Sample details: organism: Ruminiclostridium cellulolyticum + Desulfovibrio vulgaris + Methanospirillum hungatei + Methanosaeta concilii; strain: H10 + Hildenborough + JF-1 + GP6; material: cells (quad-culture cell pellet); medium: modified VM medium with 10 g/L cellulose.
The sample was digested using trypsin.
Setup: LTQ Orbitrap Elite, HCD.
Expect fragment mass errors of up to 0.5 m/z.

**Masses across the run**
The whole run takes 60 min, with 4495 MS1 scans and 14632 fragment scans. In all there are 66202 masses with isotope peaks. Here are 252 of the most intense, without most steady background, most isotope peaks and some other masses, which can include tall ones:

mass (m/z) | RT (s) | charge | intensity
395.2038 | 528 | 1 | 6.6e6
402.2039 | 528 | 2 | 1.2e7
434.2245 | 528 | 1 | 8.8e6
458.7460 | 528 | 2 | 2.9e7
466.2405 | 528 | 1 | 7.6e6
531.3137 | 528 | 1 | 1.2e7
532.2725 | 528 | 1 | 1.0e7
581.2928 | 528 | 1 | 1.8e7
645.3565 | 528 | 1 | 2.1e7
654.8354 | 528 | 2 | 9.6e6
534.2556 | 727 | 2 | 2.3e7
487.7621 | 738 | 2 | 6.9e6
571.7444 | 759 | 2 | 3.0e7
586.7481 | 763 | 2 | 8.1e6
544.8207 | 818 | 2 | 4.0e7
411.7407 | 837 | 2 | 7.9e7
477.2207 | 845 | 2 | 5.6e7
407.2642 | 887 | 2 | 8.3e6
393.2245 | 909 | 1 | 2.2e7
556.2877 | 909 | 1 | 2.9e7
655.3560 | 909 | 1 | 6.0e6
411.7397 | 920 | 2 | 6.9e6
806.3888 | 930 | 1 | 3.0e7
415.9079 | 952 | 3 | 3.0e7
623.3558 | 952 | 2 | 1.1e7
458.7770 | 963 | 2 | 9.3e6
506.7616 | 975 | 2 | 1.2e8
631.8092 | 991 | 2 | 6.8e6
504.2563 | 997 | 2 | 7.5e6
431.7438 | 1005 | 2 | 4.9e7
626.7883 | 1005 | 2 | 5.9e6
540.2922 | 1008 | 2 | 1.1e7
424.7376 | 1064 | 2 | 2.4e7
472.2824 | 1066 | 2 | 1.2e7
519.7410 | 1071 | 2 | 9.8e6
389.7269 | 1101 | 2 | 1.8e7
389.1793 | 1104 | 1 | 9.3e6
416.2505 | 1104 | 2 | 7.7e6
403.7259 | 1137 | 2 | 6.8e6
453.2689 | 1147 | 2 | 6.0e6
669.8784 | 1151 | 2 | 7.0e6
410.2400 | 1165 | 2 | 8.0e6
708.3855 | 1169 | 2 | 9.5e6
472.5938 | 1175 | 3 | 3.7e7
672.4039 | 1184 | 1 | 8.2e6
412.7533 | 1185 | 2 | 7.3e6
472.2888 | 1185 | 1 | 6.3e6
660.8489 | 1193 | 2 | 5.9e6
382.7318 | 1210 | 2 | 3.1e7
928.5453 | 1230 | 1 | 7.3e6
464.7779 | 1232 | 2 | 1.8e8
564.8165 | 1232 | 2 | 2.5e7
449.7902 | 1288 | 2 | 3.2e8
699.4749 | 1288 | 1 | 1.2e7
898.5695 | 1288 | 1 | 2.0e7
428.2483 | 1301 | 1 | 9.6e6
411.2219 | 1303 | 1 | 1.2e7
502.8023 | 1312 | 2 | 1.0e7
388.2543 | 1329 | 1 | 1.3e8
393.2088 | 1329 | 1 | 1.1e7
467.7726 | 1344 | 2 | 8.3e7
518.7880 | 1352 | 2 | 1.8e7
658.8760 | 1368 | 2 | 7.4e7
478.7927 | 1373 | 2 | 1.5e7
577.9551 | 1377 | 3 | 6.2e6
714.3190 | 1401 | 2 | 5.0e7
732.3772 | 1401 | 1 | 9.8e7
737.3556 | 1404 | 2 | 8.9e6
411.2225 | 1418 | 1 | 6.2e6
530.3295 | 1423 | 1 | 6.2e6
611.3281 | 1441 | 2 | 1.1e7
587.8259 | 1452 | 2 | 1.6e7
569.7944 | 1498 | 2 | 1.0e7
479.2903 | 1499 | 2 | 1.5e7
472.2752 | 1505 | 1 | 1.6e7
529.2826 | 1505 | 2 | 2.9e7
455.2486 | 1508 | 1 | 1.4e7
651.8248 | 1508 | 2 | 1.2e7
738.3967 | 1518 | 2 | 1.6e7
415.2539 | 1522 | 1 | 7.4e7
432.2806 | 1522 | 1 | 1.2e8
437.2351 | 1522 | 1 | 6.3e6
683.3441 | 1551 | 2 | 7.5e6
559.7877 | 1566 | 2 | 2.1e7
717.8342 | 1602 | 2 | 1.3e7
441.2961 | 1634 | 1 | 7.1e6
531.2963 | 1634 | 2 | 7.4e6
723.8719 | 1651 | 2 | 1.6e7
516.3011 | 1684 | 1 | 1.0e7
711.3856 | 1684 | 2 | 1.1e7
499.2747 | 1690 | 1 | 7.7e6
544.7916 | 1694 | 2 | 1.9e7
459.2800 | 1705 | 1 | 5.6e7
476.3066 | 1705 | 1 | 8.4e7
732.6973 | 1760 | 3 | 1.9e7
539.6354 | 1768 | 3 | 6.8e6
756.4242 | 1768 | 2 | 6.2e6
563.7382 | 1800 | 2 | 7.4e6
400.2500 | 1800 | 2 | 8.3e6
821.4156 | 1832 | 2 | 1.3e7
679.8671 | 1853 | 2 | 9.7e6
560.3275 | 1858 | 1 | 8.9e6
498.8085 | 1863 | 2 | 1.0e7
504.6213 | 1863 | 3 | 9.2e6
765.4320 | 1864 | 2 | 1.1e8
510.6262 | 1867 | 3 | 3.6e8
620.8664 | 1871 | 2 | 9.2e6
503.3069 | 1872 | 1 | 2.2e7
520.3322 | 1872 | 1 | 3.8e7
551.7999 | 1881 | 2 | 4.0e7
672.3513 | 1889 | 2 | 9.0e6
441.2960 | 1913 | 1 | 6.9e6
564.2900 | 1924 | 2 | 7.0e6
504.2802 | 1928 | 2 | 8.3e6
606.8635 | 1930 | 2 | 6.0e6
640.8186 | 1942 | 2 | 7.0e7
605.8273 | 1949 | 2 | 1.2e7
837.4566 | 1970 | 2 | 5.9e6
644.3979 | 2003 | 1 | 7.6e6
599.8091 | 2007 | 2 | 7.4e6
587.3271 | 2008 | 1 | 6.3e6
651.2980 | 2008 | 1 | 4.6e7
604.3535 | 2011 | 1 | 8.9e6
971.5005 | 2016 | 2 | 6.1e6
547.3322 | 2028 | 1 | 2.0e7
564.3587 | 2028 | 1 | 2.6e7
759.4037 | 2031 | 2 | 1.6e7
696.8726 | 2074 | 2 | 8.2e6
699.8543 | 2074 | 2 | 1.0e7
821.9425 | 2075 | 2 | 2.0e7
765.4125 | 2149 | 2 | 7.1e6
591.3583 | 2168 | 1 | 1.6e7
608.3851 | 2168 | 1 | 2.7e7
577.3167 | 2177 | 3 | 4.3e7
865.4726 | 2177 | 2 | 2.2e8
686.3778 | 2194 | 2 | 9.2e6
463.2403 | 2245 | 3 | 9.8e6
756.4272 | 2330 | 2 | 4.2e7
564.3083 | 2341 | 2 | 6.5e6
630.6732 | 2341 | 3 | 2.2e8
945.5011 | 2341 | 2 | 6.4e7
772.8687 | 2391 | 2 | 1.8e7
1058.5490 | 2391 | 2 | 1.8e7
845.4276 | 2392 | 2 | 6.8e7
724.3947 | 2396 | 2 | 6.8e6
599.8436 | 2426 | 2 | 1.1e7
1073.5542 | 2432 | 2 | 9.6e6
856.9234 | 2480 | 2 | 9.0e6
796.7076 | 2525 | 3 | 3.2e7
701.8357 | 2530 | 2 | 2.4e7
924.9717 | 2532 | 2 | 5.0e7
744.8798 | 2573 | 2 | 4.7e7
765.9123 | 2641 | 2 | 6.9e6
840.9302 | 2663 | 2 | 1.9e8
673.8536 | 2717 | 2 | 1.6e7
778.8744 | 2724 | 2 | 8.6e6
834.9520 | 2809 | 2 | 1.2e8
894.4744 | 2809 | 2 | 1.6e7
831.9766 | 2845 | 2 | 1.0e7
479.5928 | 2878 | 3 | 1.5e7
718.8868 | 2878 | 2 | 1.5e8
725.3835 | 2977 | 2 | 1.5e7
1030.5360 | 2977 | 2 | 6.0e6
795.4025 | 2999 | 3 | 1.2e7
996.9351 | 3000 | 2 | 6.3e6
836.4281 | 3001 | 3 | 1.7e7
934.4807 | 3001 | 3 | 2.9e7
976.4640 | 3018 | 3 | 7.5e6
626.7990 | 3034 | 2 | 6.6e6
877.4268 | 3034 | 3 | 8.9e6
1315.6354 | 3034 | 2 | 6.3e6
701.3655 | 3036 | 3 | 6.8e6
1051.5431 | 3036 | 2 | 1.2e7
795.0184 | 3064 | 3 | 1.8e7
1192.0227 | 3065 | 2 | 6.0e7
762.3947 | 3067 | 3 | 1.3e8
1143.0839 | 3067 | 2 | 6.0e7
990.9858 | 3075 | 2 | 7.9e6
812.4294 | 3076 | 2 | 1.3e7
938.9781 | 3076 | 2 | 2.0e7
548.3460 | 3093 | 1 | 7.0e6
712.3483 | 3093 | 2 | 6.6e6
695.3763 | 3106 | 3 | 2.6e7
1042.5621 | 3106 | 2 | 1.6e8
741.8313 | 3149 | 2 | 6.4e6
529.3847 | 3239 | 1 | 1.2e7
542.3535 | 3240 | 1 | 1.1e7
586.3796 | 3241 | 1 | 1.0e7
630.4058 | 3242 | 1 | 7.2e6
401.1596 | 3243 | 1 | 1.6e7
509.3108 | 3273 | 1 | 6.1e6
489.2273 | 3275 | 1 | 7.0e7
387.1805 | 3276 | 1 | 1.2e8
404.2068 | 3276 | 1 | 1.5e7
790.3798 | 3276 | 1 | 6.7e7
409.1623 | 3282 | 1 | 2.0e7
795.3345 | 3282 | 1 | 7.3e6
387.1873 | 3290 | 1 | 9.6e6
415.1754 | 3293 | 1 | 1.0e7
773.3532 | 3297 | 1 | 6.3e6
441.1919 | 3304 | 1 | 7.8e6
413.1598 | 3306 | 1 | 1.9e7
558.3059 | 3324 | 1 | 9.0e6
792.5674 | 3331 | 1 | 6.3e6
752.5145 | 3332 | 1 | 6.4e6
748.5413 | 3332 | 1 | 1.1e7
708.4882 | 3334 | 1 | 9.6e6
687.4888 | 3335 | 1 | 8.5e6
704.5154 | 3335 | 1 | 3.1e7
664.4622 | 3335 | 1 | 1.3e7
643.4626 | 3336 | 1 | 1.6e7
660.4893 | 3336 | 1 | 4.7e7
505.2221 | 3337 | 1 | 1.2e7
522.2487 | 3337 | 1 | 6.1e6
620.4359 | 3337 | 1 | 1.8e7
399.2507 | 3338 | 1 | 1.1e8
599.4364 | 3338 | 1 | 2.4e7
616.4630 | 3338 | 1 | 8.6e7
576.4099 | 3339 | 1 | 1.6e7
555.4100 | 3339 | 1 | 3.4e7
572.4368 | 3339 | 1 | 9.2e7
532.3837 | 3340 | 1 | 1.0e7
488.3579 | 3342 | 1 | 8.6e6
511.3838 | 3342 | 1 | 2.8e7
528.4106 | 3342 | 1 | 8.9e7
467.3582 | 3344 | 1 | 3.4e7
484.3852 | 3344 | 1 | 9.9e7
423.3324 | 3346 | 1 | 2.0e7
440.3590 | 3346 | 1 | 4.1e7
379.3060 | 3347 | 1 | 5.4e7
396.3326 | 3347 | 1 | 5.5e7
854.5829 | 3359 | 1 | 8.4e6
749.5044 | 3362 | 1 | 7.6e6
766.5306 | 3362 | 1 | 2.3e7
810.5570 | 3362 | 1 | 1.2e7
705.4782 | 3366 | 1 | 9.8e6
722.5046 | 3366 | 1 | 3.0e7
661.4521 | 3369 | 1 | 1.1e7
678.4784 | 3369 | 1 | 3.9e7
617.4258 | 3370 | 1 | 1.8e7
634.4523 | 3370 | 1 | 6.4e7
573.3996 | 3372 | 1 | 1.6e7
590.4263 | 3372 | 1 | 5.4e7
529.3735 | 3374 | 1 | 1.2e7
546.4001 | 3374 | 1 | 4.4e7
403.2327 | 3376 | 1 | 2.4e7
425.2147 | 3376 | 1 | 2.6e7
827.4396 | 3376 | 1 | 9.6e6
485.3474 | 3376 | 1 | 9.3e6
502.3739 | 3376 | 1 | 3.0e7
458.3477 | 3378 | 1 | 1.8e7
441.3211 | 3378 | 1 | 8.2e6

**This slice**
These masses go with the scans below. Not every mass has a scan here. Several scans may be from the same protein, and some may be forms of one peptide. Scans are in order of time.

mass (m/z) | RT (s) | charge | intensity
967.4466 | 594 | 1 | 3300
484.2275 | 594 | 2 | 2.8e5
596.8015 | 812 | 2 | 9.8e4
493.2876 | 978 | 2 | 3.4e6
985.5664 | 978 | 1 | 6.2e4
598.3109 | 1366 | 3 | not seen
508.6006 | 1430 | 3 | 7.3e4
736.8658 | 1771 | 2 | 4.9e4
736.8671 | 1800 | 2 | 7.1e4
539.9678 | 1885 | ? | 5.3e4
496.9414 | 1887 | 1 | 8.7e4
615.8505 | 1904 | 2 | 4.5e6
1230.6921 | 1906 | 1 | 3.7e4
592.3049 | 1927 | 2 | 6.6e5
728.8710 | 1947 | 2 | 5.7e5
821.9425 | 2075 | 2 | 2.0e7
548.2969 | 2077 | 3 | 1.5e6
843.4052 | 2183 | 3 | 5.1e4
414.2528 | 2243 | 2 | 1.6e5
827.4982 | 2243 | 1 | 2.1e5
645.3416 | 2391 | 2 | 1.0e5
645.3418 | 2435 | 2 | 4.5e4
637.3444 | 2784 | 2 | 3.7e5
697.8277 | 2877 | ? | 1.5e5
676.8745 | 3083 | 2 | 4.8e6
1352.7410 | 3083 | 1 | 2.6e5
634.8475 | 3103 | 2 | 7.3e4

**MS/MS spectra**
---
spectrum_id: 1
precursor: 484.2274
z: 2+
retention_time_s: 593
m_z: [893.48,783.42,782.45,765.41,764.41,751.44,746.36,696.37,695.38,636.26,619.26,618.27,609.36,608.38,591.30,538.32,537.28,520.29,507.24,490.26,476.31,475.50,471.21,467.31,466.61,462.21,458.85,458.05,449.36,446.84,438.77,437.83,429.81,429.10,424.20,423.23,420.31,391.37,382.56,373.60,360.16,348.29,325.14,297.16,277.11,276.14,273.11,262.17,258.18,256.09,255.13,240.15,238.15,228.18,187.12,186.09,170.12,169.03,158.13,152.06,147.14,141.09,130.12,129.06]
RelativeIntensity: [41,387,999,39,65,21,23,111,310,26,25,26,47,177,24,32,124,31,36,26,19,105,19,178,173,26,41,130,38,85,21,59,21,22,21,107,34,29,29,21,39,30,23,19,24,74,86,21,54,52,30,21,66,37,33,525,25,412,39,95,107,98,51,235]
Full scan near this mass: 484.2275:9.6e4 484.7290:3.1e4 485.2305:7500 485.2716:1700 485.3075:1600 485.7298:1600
Fragment annotation:
y1: 147.14
y2: 276.14
y3: 423.23
y4: 537.28
y5: 608.38
y6: 695.38
y7: 782.45
b2: 186.09
b3: 273.11
b4: 360.16
y1-18: 129.06
y2-18: 258.18
y4-17: 520.29
y5-17: 591.30
y7-18: 764.41
y8-17: 893.48
y8-18^2: 446.84
b2-17: 169.03
b3-18: 255.13
b3-17: 256.09
a2: 158.13
precursor-18^2: 475.50
y3 isotope: 424.20
y4 isotope: 538.32
y5 isotope: 609.36
y6 isotope: 696.37
y7 isotope: 783.42
Hits: {"GQSSANFEK": 0.99}
Protein: cellulase (Ccel_1101, B8HZW0)

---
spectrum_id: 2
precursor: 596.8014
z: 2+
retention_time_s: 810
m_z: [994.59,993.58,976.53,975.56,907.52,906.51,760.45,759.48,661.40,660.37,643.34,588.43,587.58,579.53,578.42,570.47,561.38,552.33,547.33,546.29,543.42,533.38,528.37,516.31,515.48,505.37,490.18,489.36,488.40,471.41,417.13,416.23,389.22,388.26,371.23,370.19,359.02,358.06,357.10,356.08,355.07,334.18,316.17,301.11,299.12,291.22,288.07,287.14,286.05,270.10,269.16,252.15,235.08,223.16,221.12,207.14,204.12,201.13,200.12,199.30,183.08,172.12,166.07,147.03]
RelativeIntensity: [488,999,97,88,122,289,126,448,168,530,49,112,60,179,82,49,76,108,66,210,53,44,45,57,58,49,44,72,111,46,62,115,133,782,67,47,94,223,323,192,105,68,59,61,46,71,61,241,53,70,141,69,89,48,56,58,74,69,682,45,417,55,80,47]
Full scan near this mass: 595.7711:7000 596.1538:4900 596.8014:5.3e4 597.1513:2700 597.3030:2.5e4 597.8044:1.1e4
Fragment annotation:
y1: 147.03
y2: 204.12
y3: 291.22
y4: 388.26
y6: 546.29
y7: 660.37
y8: 759.48
y9: 906.51
y10: 993.58
y11^2: 561.38
b2: 200.12
b3: 287.14
b5: 533.38
y4-18: 370.19
y6-18: 528.37
y7-17: 643.34
y10-18: 975.56
y10-17: 976.53
y10-18^2: 488.40
y11-18^2: 552.33
b2-17: 183.08
b3-18: 269.16
b4-18: 416.23
a2: 172.12
a5: 505.37
y4 isotope: 389.22
y6 isotope: 547.33
y7 isotope: 661.40
y8 isotope: 760.45
y9 isotope: 907.52
y10 isotope: 994.59
Hits: {"AQSFVNGTPSGK": 0.99}
Protein: cellulase (Ccel_1101, B8HZW0)

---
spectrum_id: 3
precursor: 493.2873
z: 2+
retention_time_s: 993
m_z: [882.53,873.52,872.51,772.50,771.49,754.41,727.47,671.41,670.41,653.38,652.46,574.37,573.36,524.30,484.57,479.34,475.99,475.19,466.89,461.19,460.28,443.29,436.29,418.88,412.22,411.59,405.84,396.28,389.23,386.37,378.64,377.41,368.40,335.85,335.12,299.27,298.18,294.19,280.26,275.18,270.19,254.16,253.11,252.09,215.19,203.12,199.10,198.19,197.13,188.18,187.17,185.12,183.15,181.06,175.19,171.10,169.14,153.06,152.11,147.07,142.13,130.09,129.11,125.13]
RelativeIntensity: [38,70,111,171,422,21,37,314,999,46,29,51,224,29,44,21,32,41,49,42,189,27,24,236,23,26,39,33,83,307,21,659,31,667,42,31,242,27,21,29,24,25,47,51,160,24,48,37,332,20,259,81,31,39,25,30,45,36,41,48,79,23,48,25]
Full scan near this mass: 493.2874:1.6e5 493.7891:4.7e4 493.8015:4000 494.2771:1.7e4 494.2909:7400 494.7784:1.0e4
Fragment annotation:
y1: 147.07
y3: 275.18
y4: 389.23
y5: 460.28
y6: 573.36
y7: 670.41
y7^2: 335.85
y8: 771.49
y8^2: 386.37
y9: 872.51
b2: 215.19
y1-18: 129.11
y5-17: 443.29
y7-17: 653.38
y8-17: 754.41
y8-18^2: 377.41
b2-18: 197.13
b3-18: 298.18
a2: 187.17
y5 isotope: 461.19
y6 isotope: 574.37
y7 isotope: 671.41
y8 isotope: 772.50
y9 isotope: 873.52
Hits: {"LTTPLANGAK": 0.99}
Protein: cellulase (Ccel_1101, B8HZW0)

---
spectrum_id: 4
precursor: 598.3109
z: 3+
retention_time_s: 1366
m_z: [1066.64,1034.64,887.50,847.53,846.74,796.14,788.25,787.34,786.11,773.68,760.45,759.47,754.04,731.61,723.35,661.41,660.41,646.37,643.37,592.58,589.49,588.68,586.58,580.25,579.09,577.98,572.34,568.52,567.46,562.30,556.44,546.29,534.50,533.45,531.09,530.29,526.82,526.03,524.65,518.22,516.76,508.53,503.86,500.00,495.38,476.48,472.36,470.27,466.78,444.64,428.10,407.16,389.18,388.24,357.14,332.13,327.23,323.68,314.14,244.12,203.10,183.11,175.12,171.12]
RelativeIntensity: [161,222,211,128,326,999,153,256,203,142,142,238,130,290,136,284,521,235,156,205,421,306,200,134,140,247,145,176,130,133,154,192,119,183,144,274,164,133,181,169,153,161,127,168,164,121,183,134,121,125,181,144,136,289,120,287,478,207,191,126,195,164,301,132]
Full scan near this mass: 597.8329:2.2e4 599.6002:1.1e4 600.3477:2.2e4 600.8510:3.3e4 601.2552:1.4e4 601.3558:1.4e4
Compared with scan 2, this peptide measures about 600.32 Da heavier. The peaks in common include that scan's y4, y6, y7 and y8. Moved by the same mass: scan 2's b3 to 887.50 (b8 here).
Fragment annotation:
y4: 388.24
y6: 546.29
y7: 660.41
y8: 759.47
y14^2: 731.61
y15^2: 796.14
y16^2: 846.74
b2: 203.10
b3: 332.13
b8: 887.50
b9: 1034.64
b10^2: 567.46
y7-17: 643.37
b3-18: 314.14
a2: 175.12
precursor-18^3: 592.58
y7 isotope: 661.41
y8 isotope: 760.45
Hits: {"TTQ(+0.98)LRAQSFVNGTPSGK": 0.85, "TTQLRAQ(+0.98)SFVNGTPSGK": 0.15}
Positional isomers that this scan does not fully resolve.
Protein: cellulase (Ccel_1101, B8HZW0)

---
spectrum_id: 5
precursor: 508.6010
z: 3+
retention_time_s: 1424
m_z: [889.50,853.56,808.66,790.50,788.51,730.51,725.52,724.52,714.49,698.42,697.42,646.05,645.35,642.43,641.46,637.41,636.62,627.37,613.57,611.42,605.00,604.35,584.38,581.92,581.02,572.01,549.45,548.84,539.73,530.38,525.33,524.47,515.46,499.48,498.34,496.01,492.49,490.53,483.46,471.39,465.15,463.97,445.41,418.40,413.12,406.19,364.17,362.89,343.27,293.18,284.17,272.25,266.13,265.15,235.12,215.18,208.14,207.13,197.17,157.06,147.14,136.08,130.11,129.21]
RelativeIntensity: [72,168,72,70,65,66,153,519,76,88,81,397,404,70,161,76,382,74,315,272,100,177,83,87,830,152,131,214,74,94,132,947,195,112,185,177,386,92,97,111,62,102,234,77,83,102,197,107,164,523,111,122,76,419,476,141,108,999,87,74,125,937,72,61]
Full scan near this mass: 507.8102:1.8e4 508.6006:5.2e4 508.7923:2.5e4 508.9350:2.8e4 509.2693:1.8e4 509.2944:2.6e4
Fragment annotation:
y2: 272.25
y3: 343.27
y4: 471.39
y5: 584.38
y6: 641.46
y7: 788.51
y8: 889.50
y8^2: 445.41
y9^2: 496.01
y10^2: 524.47
y11^2: 581.02
y12^2: 645.35
b2: 235.12
b3: 364.17
y1-18: 157.06
y11-18^2: 572.01
a2: 207.13
immonium Y: 136.08
y6 isotope: 642.43
Hits: {"AYELGTTM(+15.99)GLKAPR": 0.99}
Protein: cellulase (Ccel_1101, B8HZW0)

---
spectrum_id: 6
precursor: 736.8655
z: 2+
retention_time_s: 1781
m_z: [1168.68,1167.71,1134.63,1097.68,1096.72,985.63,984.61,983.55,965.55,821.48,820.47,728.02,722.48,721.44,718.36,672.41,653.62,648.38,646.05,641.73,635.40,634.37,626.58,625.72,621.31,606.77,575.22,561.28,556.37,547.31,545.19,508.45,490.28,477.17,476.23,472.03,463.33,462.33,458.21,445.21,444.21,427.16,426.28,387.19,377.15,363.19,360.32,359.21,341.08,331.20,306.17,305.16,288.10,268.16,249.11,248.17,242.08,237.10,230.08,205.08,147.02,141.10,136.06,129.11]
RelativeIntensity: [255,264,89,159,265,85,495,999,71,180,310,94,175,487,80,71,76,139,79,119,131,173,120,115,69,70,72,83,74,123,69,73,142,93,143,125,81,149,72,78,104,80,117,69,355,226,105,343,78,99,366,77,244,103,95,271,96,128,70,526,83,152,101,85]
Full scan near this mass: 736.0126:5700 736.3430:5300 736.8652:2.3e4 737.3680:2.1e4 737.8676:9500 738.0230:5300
Fragment annotation:
y1: 147.02
y2: 248.17
y3: 363.19
y4: 476.23
y5: 547.31
y6: 634.37
y7: 721.44
y8: 820.47
y9: 983.55
y10: 1096.72
y11: 1167.71
b2: 205.08
b3: 306.17
b4: 377.15
b5: 490.28
y1-18: 129.11
y2-18: 230.08
y4-18: 458.21
y9-18: 965.55
b3-18: 288.10
b4-18: 359.21
a5: 462.33
precursor-18^2: 728.02
immonium Y: 136.06
b4-18 isotope: 360.32
y7 isotope: 722.48
y8 isotope: 821.48
y9 isotope: 984.61
y10 isotope: 1097.68
Hits: {"M(+15.99)GTAIYVSSAIDTK": 0.99}
Protein: cellulase (Ccel_1101, B8HZW0)

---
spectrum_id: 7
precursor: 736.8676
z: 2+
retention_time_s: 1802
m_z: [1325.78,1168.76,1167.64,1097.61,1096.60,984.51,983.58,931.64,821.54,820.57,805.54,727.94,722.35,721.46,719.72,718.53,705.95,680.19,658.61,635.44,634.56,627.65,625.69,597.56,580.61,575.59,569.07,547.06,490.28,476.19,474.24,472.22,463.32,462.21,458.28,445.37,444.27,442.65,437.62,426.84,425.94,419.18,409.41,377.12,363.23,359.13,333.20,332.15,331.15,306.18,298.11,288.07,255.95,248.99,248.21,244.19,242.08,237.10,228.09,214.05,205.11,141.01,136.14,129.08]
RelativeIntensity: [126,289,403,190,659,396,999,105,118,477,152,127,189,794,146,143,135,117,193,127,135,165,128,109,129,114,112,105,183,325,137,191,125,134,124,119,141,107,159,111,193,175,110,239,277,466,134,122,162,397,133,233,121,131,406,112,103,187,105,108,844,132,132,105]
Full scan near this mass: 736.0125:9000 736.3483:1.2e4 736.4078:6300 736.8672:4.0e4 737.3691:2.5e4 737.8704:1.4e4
Same precursor as scan 6 and at about the same time. Recurring here: that scan's y2, y3, y4, y7, y8, y9, y10 and y11.
Fragment annotation:
y2: 248.21
y3: 363.23
y4: 476.19
y7: 721.46
y8: 820.57
y9: 983.58
y10: 1096.60
y11: 1167.64
y13: 1325.78
b2: 205.11
b3: 306.18
b4: 377.12
b5: 490.28
y1-18: 129.08
y4-18: 458.28
b3-18: 288.07
b4-18: 359.13
b5-18: 472.22
a5: 462.21
precursor-18^2: 727.94
immonium Y: 136.14
y7 isotope: 722.35
y8 isotope: 821.54
y9 isotope: 984.51
y10 isotope: 1097.61
y11 isotope: 1168.76
Hits: {"M(+15.99)GTAIYVSSAIDTK": 0.99}
Protein: cellulase (Ccel_1101, B8HZW0)

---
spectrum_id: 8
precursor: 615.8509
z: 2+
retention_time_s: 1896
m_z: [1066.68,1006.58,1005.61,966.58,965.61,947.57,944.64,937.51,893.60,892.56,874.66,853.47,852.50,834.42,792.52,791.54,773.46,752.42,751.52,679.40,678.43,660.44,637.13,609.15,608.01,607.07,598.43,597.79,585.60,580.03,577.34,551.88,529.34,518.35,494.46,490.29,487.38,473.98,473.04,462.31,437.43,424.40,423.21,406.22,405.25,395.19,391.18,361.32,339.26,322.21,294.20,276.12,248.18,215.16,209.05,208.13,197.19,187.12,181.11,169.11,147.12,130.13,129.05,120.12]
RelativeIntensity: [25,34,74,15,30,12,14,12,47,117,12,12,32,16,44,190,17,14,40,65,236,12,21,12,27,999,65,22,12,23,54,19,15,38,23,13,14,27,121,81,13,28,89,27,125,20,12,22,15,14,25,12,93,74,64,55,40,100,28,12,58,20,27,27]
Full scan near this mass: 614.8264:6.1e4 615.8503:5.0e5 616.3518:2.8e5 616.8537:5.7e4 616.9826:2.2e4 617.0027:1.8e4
Fragment annotation:
y1: 147.12
y2: 248.18
y3: 361.32
y4: 462.31
y5: 577.34
y6: 678.43
y7: 791.54
y8: 892.56
y9: 1005.61
y1-18: 129.05
b2-18: 208.13
b2-17: 209.05
b4-17: 423.21
b7-18: 751.52
b8-18: 852.50
b9-18: 965.61
b10-18: 1066.68
precursor-18^2: 607.07
b4-17 isotope: 424.40
y6 isotope: 679.40
y7 isotope: 792.52
y8 isotope: 893.60
y9 isotope: 1006.58
Hits: {"QPLTLTDTLTK": 0.99}
Protein: Small ribosomal subunit protein uS9 (rpsI, B8I816)

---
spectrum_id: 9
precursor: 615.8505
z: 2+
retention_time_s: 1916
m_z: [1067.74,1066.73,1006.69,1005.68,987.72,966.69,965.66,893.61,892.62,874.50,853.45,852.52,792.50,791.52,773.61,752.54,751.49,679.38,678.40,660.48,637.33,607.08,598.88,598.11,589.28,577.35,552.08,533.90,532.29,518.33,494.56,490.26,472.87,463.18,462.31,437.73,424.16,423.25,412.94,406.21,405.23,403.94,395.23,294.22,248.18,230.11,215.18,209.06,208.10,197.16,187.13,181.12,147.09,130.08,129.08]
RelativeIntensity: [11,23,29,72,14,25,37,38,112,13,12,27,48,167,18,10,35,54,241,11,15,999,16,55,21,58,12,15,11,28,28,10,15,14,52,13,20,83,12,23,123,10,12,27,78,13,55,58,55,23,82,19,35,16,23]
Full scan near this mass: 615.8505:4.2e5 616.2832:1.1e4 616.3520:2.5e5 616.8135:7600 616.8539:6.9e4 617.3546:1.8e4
Same precursor as scan 8 and at about the same time. Shared peaks include that scan's y1, y2, y4, y5, y6, y7, y8 and y9.
Fragment annotation:
y1: 147.09
y2: 248.18
y4: 462.31
y5: 577.35
y6: 678.40
y7: 791.52
y8: 892.62
y9: 1005.68
y1-18: 129.08
b2-18: 208.10
b2-17: 209.06
b4-17: 423.25
b7-18: 751.49
b8-18: 852.52
b9-18: 965.66
b10-18: 1066.73
precursor-18^2: 607.08
b4-17 isotope: 424.16
y4 isotope: 463.18
y6 isotope: 679.38
b7-18 isotope: 752.54
y7 isotope: 792.50
y8 isotope: 893.61
y9 isotope: 1006.69
b10-18 isotope: 1067.74
Hits: {"QPLTLTDTLTK": 0.99}
Protein: Small ribosomal subunit protein uS9 (rpsI, B8I816)

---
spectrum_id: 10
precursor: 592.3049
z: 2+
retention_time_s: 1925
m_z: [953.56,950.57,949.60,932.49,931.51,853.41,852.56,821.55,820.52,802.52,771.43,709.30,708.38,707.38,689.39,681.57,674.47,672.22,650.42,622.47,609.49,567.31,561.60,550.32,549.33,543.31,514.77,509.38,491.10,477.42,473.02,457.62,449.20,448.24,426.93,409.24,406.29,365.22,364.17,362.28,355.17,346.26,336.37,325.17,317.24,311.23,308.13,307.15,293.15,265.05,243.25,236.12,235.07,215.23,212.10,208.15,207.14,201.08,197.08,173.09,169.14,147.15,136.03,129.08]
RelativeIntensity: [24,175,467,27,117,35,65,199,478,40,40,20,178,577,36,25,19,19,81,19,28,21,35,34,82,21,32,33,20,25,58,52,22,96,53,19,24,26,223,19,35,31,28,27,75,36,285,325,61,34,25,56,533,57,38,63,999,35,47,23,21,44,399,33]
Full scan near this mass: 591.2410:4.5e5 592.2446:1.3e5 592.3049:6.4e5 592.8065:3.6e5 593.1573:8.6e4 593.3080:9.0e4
Compared with scan 5, the neutral mass is about 340.19 Da lighter. Shared peaks include scan 5's b2 and b3. Moved by the same mass: that scan's y7 to 448.24 (y4 here), y8 to 549.33 (y5 here).
Fragment annotation:
y1: 147.15
y3: 317.24
y4: 448.24
y5: 549.33
y6: 650.42
y7: 707.38
y8: 820.52
y9: 949.60
b2: 235.07
b3: 364.17
y1-18: 129.08
y2-17: 243.25
y7-18: 689.39
y8-18: 802.52
y9-18: 931.51
a2: 207.14
immonium Y: 136.03
b3 isotope: 365.22
y5 isotope: 550.32
y7 isotope: 708.38
y8 isotope: 821.55
y9 isotope: 950.57
Hits: {"AYELGTTMGLK": 0.99}
Protein: cellulase (Ccel_1101, B8HZW0)

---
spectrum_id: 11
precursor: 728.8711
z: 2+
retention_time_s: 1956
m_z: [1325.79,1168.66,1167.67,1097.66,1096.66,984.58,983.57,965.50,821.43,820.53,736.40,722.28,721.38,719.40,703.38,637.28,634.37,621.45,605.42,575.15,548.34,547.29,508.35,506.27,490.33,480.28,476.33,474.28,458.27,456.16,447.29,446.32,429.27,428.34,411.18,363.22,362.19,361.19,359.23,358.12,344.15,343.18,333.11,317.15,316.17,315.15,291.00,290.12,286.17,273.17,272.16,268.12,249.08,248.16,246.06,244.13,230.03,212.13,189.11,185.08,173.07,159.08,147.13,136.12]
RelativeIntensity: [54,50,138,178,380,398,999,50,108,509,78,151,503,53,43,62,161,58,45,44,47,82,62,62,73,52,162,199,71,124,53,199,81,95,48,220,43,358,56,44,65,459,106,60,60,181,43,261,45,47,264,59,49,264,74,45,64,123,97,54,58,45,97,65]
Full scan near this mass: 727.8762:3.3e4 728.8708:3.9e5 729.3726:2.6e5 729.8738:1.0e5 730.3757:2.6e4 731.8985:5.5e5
Relative to scan 6, this peptide measures about 15.99 Da lighter. The peaks in common include scan 6's y4, y5, y6, y7, y8, y9, y10 and y11. Shifted by that mass: that scan's b2 to 189.11, b3 to 290.12, b4 to 361.19, b5 to 474.28.
Fragment annotation:
y1: 147.13
y2: 248.16
y3: 363.22
y4: 476.33
y5: 547.29
y6: 634.37
y7: 721.38
y8: 820.53
y9: 983.57
y10: 1096.66
y11: 1167.67
y13: 1325.79
b2: 189.11
b3: 290.12
b4: 361.19
b5: 474.28
b6: 637.28
b7: 736.40
y4-18: 458.27
y7-18: 703.38
y9-18: 965.50
b3-18: 272.16
b4-18: 343.18
b5-18: 456.16
a4: 333.11
a5: 446.32
immonium Y: 136.12
b4 isotope: 362.19
y7 isotope: 722.28
y8 isotope: 821.43
y9 isotope: 984.58
y10 isotope: 1097.66
y11 isotope: 1168.66
Hits: {"MGTAIYVSSAIDTK": 0.99}
Protein: cellulase (Ccel_1101, B8HZW0)

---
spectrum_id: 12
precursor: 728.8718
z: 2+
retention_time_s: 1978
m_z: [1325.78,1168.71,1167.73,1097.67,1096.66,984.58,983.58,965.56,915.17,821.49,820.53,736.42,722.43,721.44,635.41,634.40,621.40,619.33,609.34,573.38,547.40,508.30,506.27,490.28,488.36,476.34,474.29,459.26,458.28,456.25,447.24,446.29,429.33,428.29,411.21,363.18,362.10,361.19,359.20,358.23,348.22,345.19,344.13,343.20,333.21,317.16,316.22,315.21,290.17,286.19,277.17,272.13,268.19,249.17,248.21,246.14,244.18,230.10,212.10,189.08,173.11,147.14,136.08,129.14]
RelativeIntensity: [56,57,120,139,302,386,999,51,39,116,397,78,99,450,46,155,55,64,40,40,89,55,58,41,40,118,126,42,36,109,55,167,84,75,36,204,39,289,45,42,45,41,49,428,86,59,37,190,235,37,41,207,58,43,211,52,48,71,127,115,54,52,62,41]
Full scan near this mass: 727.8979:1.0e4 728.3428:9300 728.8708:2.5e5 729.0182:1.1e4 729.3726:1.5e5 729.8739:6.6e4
Same precursor as scan 11 and at about the same time. Shared peaks include that scan's y5, y6, y7, y8, y9, y10, y11 and y13.
Fragment annotation:
y1: 147.14
y2: 248.21
y3: 363.18
y4: 476.34
y5: 547.40
y6: 634.40
y7: 721.44
y8: 820.53
y9: 983.58
y10: 1096.66
y11: 1167.73
y13: 1325.78
b2: 189.08
b3: 290.17
b4: 361.19
b5: 474.29
b7: 736.42
y1-18: 129.14
y4-18: 458.28
y4-17: 459.26
y9-18: 965.56
b3-18: 272.13
b4-18: 343.20
b5-18: 456.25
b6-18: 619.33
a4: 333.21
a5: 446.29
a6: 609.34
immonium Y: 136.08
b4 isotope: 362.10
y6 isotope: 635.41
y7 isotope: 722.43
y8 isotope: 821.49
y9 isotope: 984.58
y10 isotope: 1097.67
y11 isotope: 1168.71
Hits: {"MGTAIYVSSAIDTK": 0.99}
Protein: cellulase (Ccel_1101, B8HZW0)

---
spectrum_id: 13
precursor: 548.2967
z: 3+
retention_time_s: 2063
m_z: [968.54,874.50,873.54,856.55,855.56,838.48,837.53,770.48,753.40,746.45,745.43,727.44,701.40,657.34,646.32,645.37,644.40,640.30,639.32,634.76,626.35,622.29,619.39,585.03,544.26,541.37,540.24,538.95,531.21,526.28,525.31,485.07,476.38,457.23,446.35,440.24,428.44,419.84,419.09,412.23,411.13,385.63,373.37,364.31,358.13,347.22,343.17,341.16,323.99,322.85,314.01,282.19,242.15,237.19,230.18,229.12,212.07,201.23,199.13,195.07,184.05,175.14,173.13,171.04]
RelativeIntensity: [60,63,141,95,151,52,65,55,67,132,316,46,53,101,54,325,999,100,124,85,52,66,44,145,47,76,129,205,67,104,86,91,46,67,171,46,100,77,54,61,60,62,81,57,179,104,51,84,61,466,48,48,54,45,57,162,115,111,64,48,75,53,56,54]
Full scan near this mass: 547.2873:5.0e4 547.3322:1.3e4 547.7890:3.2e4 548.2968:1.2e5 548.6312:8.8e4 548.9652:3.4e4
Fragment annotation:
y1: 175.14
y3: 347.22
y4: 446.35
y6: 644.40
y6^2: 322.85
y7: 745.43
y7^2: 373.37
y8: 873.54
b2: 229.12
b3: 358.13
b4: 457.23
b5: 544.26
b6: 657.34
b7: 770.48
y6-18: 626.35
y7-18: 727.44
y8-18^2: 428.44
y9-18: 968.54
y11-18^2: 585.03
b2-17: 212.07
b3-17: 341.16
b4-17: 440.24
b5-18: 526.28
b6-18: 639.32
b7-17: 753.40
y6 isotope: 645.37
y7 isotope: 746.45
y8 isotope: 874.50
Hits: {"NNEVSLLQTPTVATR": 0.99}
Protein: cellulase (Ccel_1101, B8HZW0)

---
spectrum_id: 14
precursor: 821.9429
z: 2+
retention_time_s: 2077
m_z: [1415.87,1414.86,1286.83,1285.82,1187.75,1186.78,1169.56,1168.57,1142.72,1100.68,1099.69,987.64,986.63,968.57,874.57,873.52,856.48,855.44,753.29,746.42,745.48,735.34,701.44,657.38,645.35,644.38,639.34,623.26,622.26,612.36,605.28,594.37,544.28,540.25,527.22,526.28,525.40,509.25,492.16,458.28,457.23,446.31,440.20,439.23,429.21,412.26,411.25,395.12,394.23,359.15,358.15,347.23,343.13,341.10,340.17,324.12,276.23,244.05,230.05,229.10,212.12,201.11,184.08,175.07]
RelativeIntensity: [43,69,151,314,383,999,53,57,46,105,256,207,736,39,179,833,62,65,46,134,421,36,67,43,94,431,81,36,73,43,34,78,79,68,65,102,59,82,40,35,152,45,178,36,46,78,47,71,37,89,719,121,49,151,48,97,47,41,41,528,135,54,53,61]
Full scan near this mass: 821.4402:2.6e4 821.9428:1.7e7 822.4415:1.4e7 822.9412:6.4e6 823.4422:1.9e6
Same neutral mass as scan 13, at another charge and at about the same time. The peaks in common include scan 13's b5, b6, y1, y3, y4, y6, y7 and y8.
Fragment annotation:
y1: 175.07
y2: 276.23
y3: 347.23
y4: 446.31
y6: 644.38
y7: 745.48
y8: 873.52
y9: 986.63
y10: 1099.69
y11: 1186.78
y12: 1285.82
y13: 1414.86
b2: 229.10
b3: 358.15
b4: 457.23
b5: 544.28
b6: 657.38
y8-18: 855.44
y9-18: 968.57
b2-17: 212.12
b3-18: 340.17
b3-17: 341.10
b4-18: 439.23
b4-17: 440.20
b5-18: 526.28
b6-18: 639.34
a2: 201.11
b3 isotope: 359.15
b4 isotope: 458.28
y6 isotope: 645.35
y7 isotope: 746.42
y8 isotope: 874.57
y9 isotope: 987.64
y10 isotope: 1100.68
y11 isotope: 1187.75
y12 isotope: 1286.83
y13 isotope: 1415.87
Hits: {"NNEVSLLQTPTVATR": 0.99}
Protein: cellulase (Ccel_1101, B8HZW0)

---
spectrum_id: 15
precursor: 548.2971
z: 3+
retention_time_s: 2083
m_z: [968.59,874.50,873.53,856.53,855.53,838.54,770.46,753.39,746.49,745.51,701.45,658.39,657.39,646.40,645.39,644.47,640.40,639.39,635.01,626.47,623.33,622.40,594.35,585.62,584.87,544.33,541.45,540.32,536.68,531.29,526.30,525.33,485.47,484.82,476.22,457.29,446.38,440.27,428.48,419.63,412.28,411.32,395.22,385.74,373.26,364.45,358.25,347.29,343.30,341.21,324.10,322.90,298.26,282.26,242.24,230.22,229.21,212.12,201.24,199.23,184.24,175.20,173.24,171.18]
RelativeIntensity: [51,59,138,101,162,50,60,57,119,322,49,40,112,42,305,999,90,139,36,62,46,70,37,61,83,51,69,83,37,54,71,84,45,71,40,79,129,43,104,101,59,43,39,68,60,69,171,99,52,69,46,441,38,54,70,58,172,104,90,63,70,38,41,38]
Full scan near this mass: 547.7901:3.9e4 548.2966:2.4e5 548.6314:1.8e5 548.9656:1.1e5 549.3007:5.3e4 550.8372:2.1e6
Same precursor as scan 13 and at about the same time. Shared peaks include that scan's y1, y3, y4, y6, y6^2, y7, y7^2 and y8.
Fragment annotation:
y1: 175.20
y3: 347.29
y4: 446.38
y6: 644.47
y6^2: 322.90
y7: 745.51
y7^2: 373.26
y8: 873.53
b2: 229.21
b3: 358.25
b4: 457.29
b5: 544.33
b6: 657.39
b7: 770.46
y6-18: 626.47
y8-18: 855.53
y9-18: 968.59
y11-18^2: 584.87
b2-17: 212.12
b3-17: 341.21
b4-17: 440.27
b6-18: 639.39
a2: 201.24
y8-18^2 or y4-18: 428.48
y6 isotope: 645.39
b6 isotope: 658.39
y7 isotope: 746.49
y8-18 isotope: 856.53
y8 isotope: 874.50
Hits: {"NNEVSLLQTPTVATR": 0.99}
Protein: cellulase (Ccel_1101, B8HZW0)

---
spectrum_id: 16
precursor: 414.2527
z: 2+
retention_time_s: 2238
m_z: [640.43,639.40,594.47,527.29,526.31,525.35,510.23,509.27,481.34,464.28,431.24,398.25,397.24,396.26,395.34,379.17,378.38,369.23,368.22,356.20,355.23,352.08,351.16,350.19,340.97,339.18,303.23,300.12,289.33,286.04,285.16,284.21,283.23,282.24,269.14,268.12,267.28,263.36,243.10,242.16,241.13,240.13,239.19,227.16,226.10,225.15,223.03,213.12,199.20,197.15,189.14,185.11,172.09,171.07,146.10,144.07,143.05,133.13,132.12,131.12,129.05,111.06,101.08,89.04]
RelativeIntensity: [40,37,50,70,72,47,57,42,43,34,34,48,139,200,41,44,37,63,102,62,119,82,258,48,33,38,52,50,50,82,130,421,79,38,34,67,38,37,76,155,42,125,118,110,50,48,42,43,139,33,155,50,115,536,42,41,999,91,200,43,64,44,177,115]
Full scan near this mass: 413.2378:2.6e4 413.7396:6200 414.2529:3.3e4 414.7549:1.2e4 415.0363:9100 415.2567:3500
Fragment annotation:
y1: 132.12
y2: 189.14
y3: 303.23
y4: 431.24
b2: 171.07
b3: 284.21
b5: 525.35
b6: 639.40
a2: 143.05
Hits: {"AVLLQNGL": 0.99}
Protein: Bifunctional protein FolD (folD, B8I761)

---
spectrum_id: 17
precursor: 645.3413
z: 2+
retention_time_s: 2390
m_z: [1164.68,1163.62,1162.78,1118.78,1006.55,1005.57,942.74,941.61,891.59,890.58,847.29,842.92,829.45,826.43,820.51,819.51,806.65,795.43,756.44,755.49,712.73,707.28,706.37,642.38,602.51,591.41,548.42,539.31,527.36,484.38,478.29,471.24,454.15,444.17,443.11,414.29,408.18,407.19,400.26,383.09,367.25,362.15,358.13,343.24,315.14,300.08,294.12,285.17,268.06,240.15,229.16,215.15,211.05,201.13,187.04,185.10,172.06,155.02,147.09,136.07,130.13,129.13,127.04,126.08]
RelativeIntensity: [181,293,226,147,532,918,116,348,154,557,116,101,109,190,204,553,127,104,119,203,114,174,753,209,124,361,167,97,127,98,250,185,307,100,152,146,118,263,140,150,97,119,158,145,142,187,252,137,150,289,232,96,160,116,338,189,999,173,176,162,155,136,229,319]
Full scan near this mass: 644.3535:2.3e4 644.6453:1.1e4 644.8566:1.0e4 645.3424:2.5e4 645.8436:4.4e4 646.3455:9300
Fragment annotation:
y1: 147.09
y2: 294.12
y3: 407.19
y4: 478.29
y5: 591.41
y6: 706.37
y7: 819.51
y8: 890.58
y9: 1005.57
y10: 1118.78
b2: 172.06
b3: 285.17
b4: 400.26
b5: 471.24
y1-18: 129.13
y1-17: 130.13
b2-17: 155.02
b3-17: 268.06
b4-17: 383.09
b5-17: 454.15
b8-17: 795.43
y6 isotope: 707.28
y7 isotope: 820.51
y8 isotope: 891.59
y9 isotope: 1006.55
Hits: {"GNIDAIDLALM(+15.99)K": 0.99}
Protein: cellulase (Ccel_1101, B8HZW0)

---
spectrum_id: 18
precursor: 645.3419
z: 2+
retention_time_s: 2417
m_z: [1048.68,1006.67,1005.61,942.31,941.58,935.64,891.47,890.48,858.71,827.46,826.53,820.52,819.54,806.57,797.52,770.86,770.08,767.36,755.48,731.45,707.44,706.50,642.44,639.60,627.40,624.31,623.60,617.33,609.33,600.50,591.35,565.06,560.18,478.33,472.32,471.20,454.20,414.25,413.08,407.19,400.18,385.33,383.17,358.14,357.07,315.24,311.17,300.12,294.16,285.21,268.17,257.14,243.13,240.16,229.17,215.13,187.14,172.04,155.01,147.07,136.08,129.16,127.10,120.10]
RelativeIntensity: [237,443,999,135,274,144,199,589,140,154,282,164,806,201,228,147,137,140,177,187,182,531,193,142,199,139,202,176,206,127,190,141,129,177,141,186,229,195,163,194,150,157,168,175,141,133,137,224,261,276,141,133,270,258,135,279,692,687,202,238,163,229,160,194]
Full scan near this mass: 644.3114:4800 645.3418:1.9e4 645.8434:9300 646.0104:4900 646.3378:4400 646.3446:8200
The same precursor as scan 17 and at about the same time. Shared peaks include that scan's y2, y3, y4, y5, y6, y7, y8 and y9.
Fragment annotation:
y1: 147.07
y2: 294.16
y3: 407.19
y4: 478.33
y5: 591.35
y6: 706.50
y7: 819.54
y8: 890.48
y9: 1005.61
b2: 172.04
b3: 285.21
b4: 400.18
b5: 471.20
y1-18: 129.16
b2-17: 155.01
b3-17: 268.17
b4-17: 383.17
b5-17: 454.20
a3: 257.14
y6 isotope: 707.44
y7 isotope: 820.52
y8 isotope: 891.47
y9 isotope: 1006.67
Hits: {"GNIDAIDLALM(+15.99)K": 0.99}
Protein: cellulase (Ccel_1101, B8HZW0)

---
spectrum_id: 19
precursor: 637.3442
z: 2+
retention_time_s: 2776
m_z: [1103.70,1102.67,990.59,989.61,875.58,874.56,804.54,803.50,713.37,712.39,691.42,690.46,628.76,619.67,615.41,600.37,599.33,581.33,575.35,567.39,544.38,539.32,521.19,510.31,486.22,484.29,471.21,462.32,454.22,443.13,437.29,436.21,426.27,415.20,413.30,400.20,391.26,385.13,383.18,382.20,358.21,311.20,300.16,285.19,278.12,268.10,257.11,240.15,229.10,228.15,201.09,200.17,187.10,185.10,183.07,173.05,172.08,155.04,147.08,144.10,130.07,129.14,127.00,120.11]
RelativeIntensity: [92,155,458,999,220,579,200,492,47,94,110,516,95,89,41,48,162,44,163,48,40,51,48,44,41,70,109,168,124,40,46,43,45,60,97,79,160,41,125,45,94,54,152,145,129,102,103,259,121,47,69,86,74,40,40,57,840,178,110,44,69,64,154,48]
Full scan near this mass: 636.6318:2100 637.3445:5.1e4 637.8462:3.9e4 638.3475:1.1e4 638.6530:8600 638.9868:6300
Relative to scan 17, the neutral mass is about 15.99 Da lighter. Recurring here: scan 17's b2, b3, b4, b5 and y1. Moved by the same mass: scan 17's y2 to 278.12, y3 to 391.26, y4 to 462.32, y5 to 575.35, y6 to 690.46.
Fragment annotation:
y1: 147.08
y2: 278.12
y3: 391.26
y4: 462.32
y5: 575.35
y6: 690.46
y7: 803.50
y8: 874.56
y9: 989.61
y10: 1102.67
b2: 172.08
b3: 285.19
b4: 400.20
b5: 471.21
y1-18: 129.14
y1-17: 130.07
b2-17: 155.04
b3-17: 268.10
b4-18: 382.20
b4-17: 383.18
b5-17: 454.22
b6-17: 567.39
a2: 144.10
a3: 257.11
y6 isotope: 691.42
y7 isotope: 804.54
y8 isotope: 875.58
y9 isotope: 990.59
y10 isotope: 1103.70
Hits: {"GNIDAIDLALMK": 0.99}
Protein: cellulase (Ccel_1101, B8HZW0)

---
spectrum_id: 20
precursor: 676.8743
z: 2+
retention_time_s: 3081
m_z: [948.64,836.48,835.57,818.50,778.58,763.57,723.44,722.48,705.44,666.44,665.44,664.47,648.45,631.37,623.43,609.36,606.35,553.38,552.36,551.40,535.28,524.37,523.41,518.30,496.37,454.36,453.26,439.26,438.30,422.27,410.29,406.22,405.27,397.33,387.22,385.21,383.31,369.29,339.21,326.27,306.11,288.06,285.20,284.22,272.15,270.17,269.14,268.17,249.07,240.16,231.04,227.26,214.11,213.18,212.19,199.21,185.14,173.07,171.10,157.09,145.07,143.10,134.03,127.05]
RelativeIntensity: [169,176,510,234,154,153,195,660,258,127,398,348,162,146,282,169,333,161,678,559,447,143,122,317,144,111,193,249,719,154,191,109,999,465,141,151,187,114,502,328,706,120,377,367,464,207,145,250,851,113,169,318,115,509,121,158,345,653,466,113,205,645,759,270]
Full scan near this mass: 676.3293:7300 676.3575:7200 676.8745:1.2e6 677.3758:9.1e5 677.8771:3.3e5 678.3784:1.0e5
Fragment annotation:
y1: 134.03
y2: 249.07
y3: 306.11
y4: 405.27
y5: 518.30
y6: 631.37
b2: 171.10
b3: 285.20
b5: 439.26
b6: 552.36
b7: 623.43
b8: 722.48
b9: 835.57
b10: 948.64
y4-18: 387.22
b3-17: 268.17
b5-17: 422.27
b6-17: 535.28
b8-17: 705.44
b9-17: 818.50
a2: 143.10
a6: 524.37
y4 isotope: 406.22
b6 isotope: 553.38
b8 isotope: 723.44
b9 isotope: 836.48
Hits: {"GINPGLAVIIVGDD": 0.99}
Protein: Bifunctional protein FolD (folD, B8I761)

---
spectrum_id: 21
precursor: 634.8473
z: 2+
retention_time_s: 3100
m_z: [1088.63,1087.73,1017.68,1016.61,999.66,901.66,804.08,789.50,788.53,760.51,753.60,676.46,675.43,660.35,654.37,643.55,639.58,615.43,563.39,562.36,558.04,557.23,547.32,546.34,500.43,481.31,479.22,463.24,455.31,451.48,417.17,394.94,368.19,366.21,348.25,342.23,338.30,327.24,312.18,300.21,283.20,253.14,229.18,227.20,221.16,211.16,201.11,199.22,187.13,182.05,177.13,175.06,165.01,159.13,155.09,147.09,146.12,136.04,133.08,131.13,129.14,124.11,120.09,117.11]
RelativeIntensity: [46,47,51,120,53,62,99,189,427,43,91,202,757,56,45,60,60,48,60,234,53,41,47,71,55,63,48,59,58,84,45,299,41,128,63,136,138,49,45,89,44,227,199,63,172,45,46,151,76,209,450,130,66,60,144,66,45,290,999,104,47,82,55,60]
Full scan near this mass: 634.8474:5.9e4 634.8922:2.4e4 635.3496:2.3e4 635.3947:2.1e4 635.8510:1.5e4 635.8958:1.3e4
Fragment annotation:
y1: 182.05
y3: 368.19
y4: 481.31
b3: 366.21
b5: 562.36
b6: 675.43
b7: 788.53
b7^2: 394.94
b8: 901.66
b8^2: 451.48
b10: 1087.73
b3-18: 348.25
a7: 760.51
b2 or y2: 253.14
a3 or b6^2: 338.30
y9 or b9: 1016.61
immonium Y: 136.04
b5 isotope: 563.39
b6 isotope: 676.46
b7 isotope: 789.50
Hits: {"HDLPVLILDAY": 0.99}
Protein: cellulase (Ccel_1101, B8HZW0)

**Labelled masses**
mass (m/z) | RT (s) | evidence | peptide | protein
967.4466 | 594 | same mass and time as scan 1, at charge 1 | GQSSANFEK | cellulase (B8HZW0)
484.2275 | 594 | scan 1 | GQSSANFEK | cellulase (B8HZW0)
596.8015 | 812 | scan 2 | AQSFVNGTPSGK | cellulase (B8HZW0)
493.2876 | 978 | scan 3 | LTTPLANGAK | cellulase (B8HZW0)
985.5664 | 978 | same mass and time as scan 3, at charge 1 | LTTPLANGAK | cellulase (B8HZW0)
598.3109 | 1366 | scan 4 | TTQ(+0.98)LRAQSFVNGTPSGK (site uncertain) | cellulase (B8HZW0)
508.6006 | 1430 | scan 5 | AYELGTTM(+15.99)GLKAPR | cellulase (B8HZW0)
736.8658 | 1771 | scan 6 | M(+15.99)GTAIYVSSAIDTK | cellulase (B8HZW0)
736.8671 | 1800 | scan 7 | M(+15.99)GTAIYVSSAIDTK | cellulase (B8HZW0)
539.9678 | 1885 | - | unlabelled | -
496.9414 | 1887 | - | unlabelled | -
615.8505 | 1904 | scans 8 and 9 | QPLTLTDTLTK | rpsI
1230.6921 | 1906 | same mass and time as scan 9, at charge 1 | QPLTLTDTLTK | rpsI
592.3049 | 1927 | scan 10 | AYELGTTMGLK | cellulase (B8HZW0)
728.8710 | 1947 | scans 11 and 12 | MGTAIYVSSAIDTK | cellulase (B8HZW0)
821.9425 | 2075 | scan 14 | NNEVSLLQTPTVATR | cellulase (B8HZW0)
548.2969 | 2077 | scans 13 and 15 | NNEVSLLQTPTVATR | cellulase (B8HZW0)
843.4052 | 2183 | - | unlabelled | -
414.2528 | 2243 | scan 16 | AVLLQNGL | folD
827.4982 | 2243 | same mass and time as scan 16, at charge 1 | AVLLQNGL | folD
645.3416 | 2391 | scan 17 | GNIDAIDLALM(+15.99)K | cellulase (B8HZW0)
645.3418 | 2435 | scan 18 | GNIDAIDLALM(+15.99)K | cellulase (B8HZW0)
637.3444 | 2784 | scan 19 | GNIDAIDLALMK | cellulase (B8HZW0)
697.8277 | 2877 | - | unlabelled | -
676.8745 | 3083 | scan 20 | GINPGLAVIIVGDD | folD
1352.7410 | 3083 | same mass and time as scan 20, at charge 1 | GINPGLAVIIVGDD | folD
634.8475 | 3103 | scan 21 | HDLPVLILDAY | cellulase (B8HZW0)

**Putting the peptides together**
- Scans 1, 2, 3, 4, 5, 6, 7, 10, 11, 12, 13, 14, 15, 17, 18, 19 and 21: 10 peptides of cellulase (Ccel_1101, B8HZW0). These scans cover residues 70-81, 163-204, 225-239, 246-254, 299-312 and 549-558 of its 621 residues.
- Scans 16 and 20: 2 peptides of Bifunctional protein FolD (folD, B8I761). These scans cover residues 30-43 and 277-284 of its 284 residues.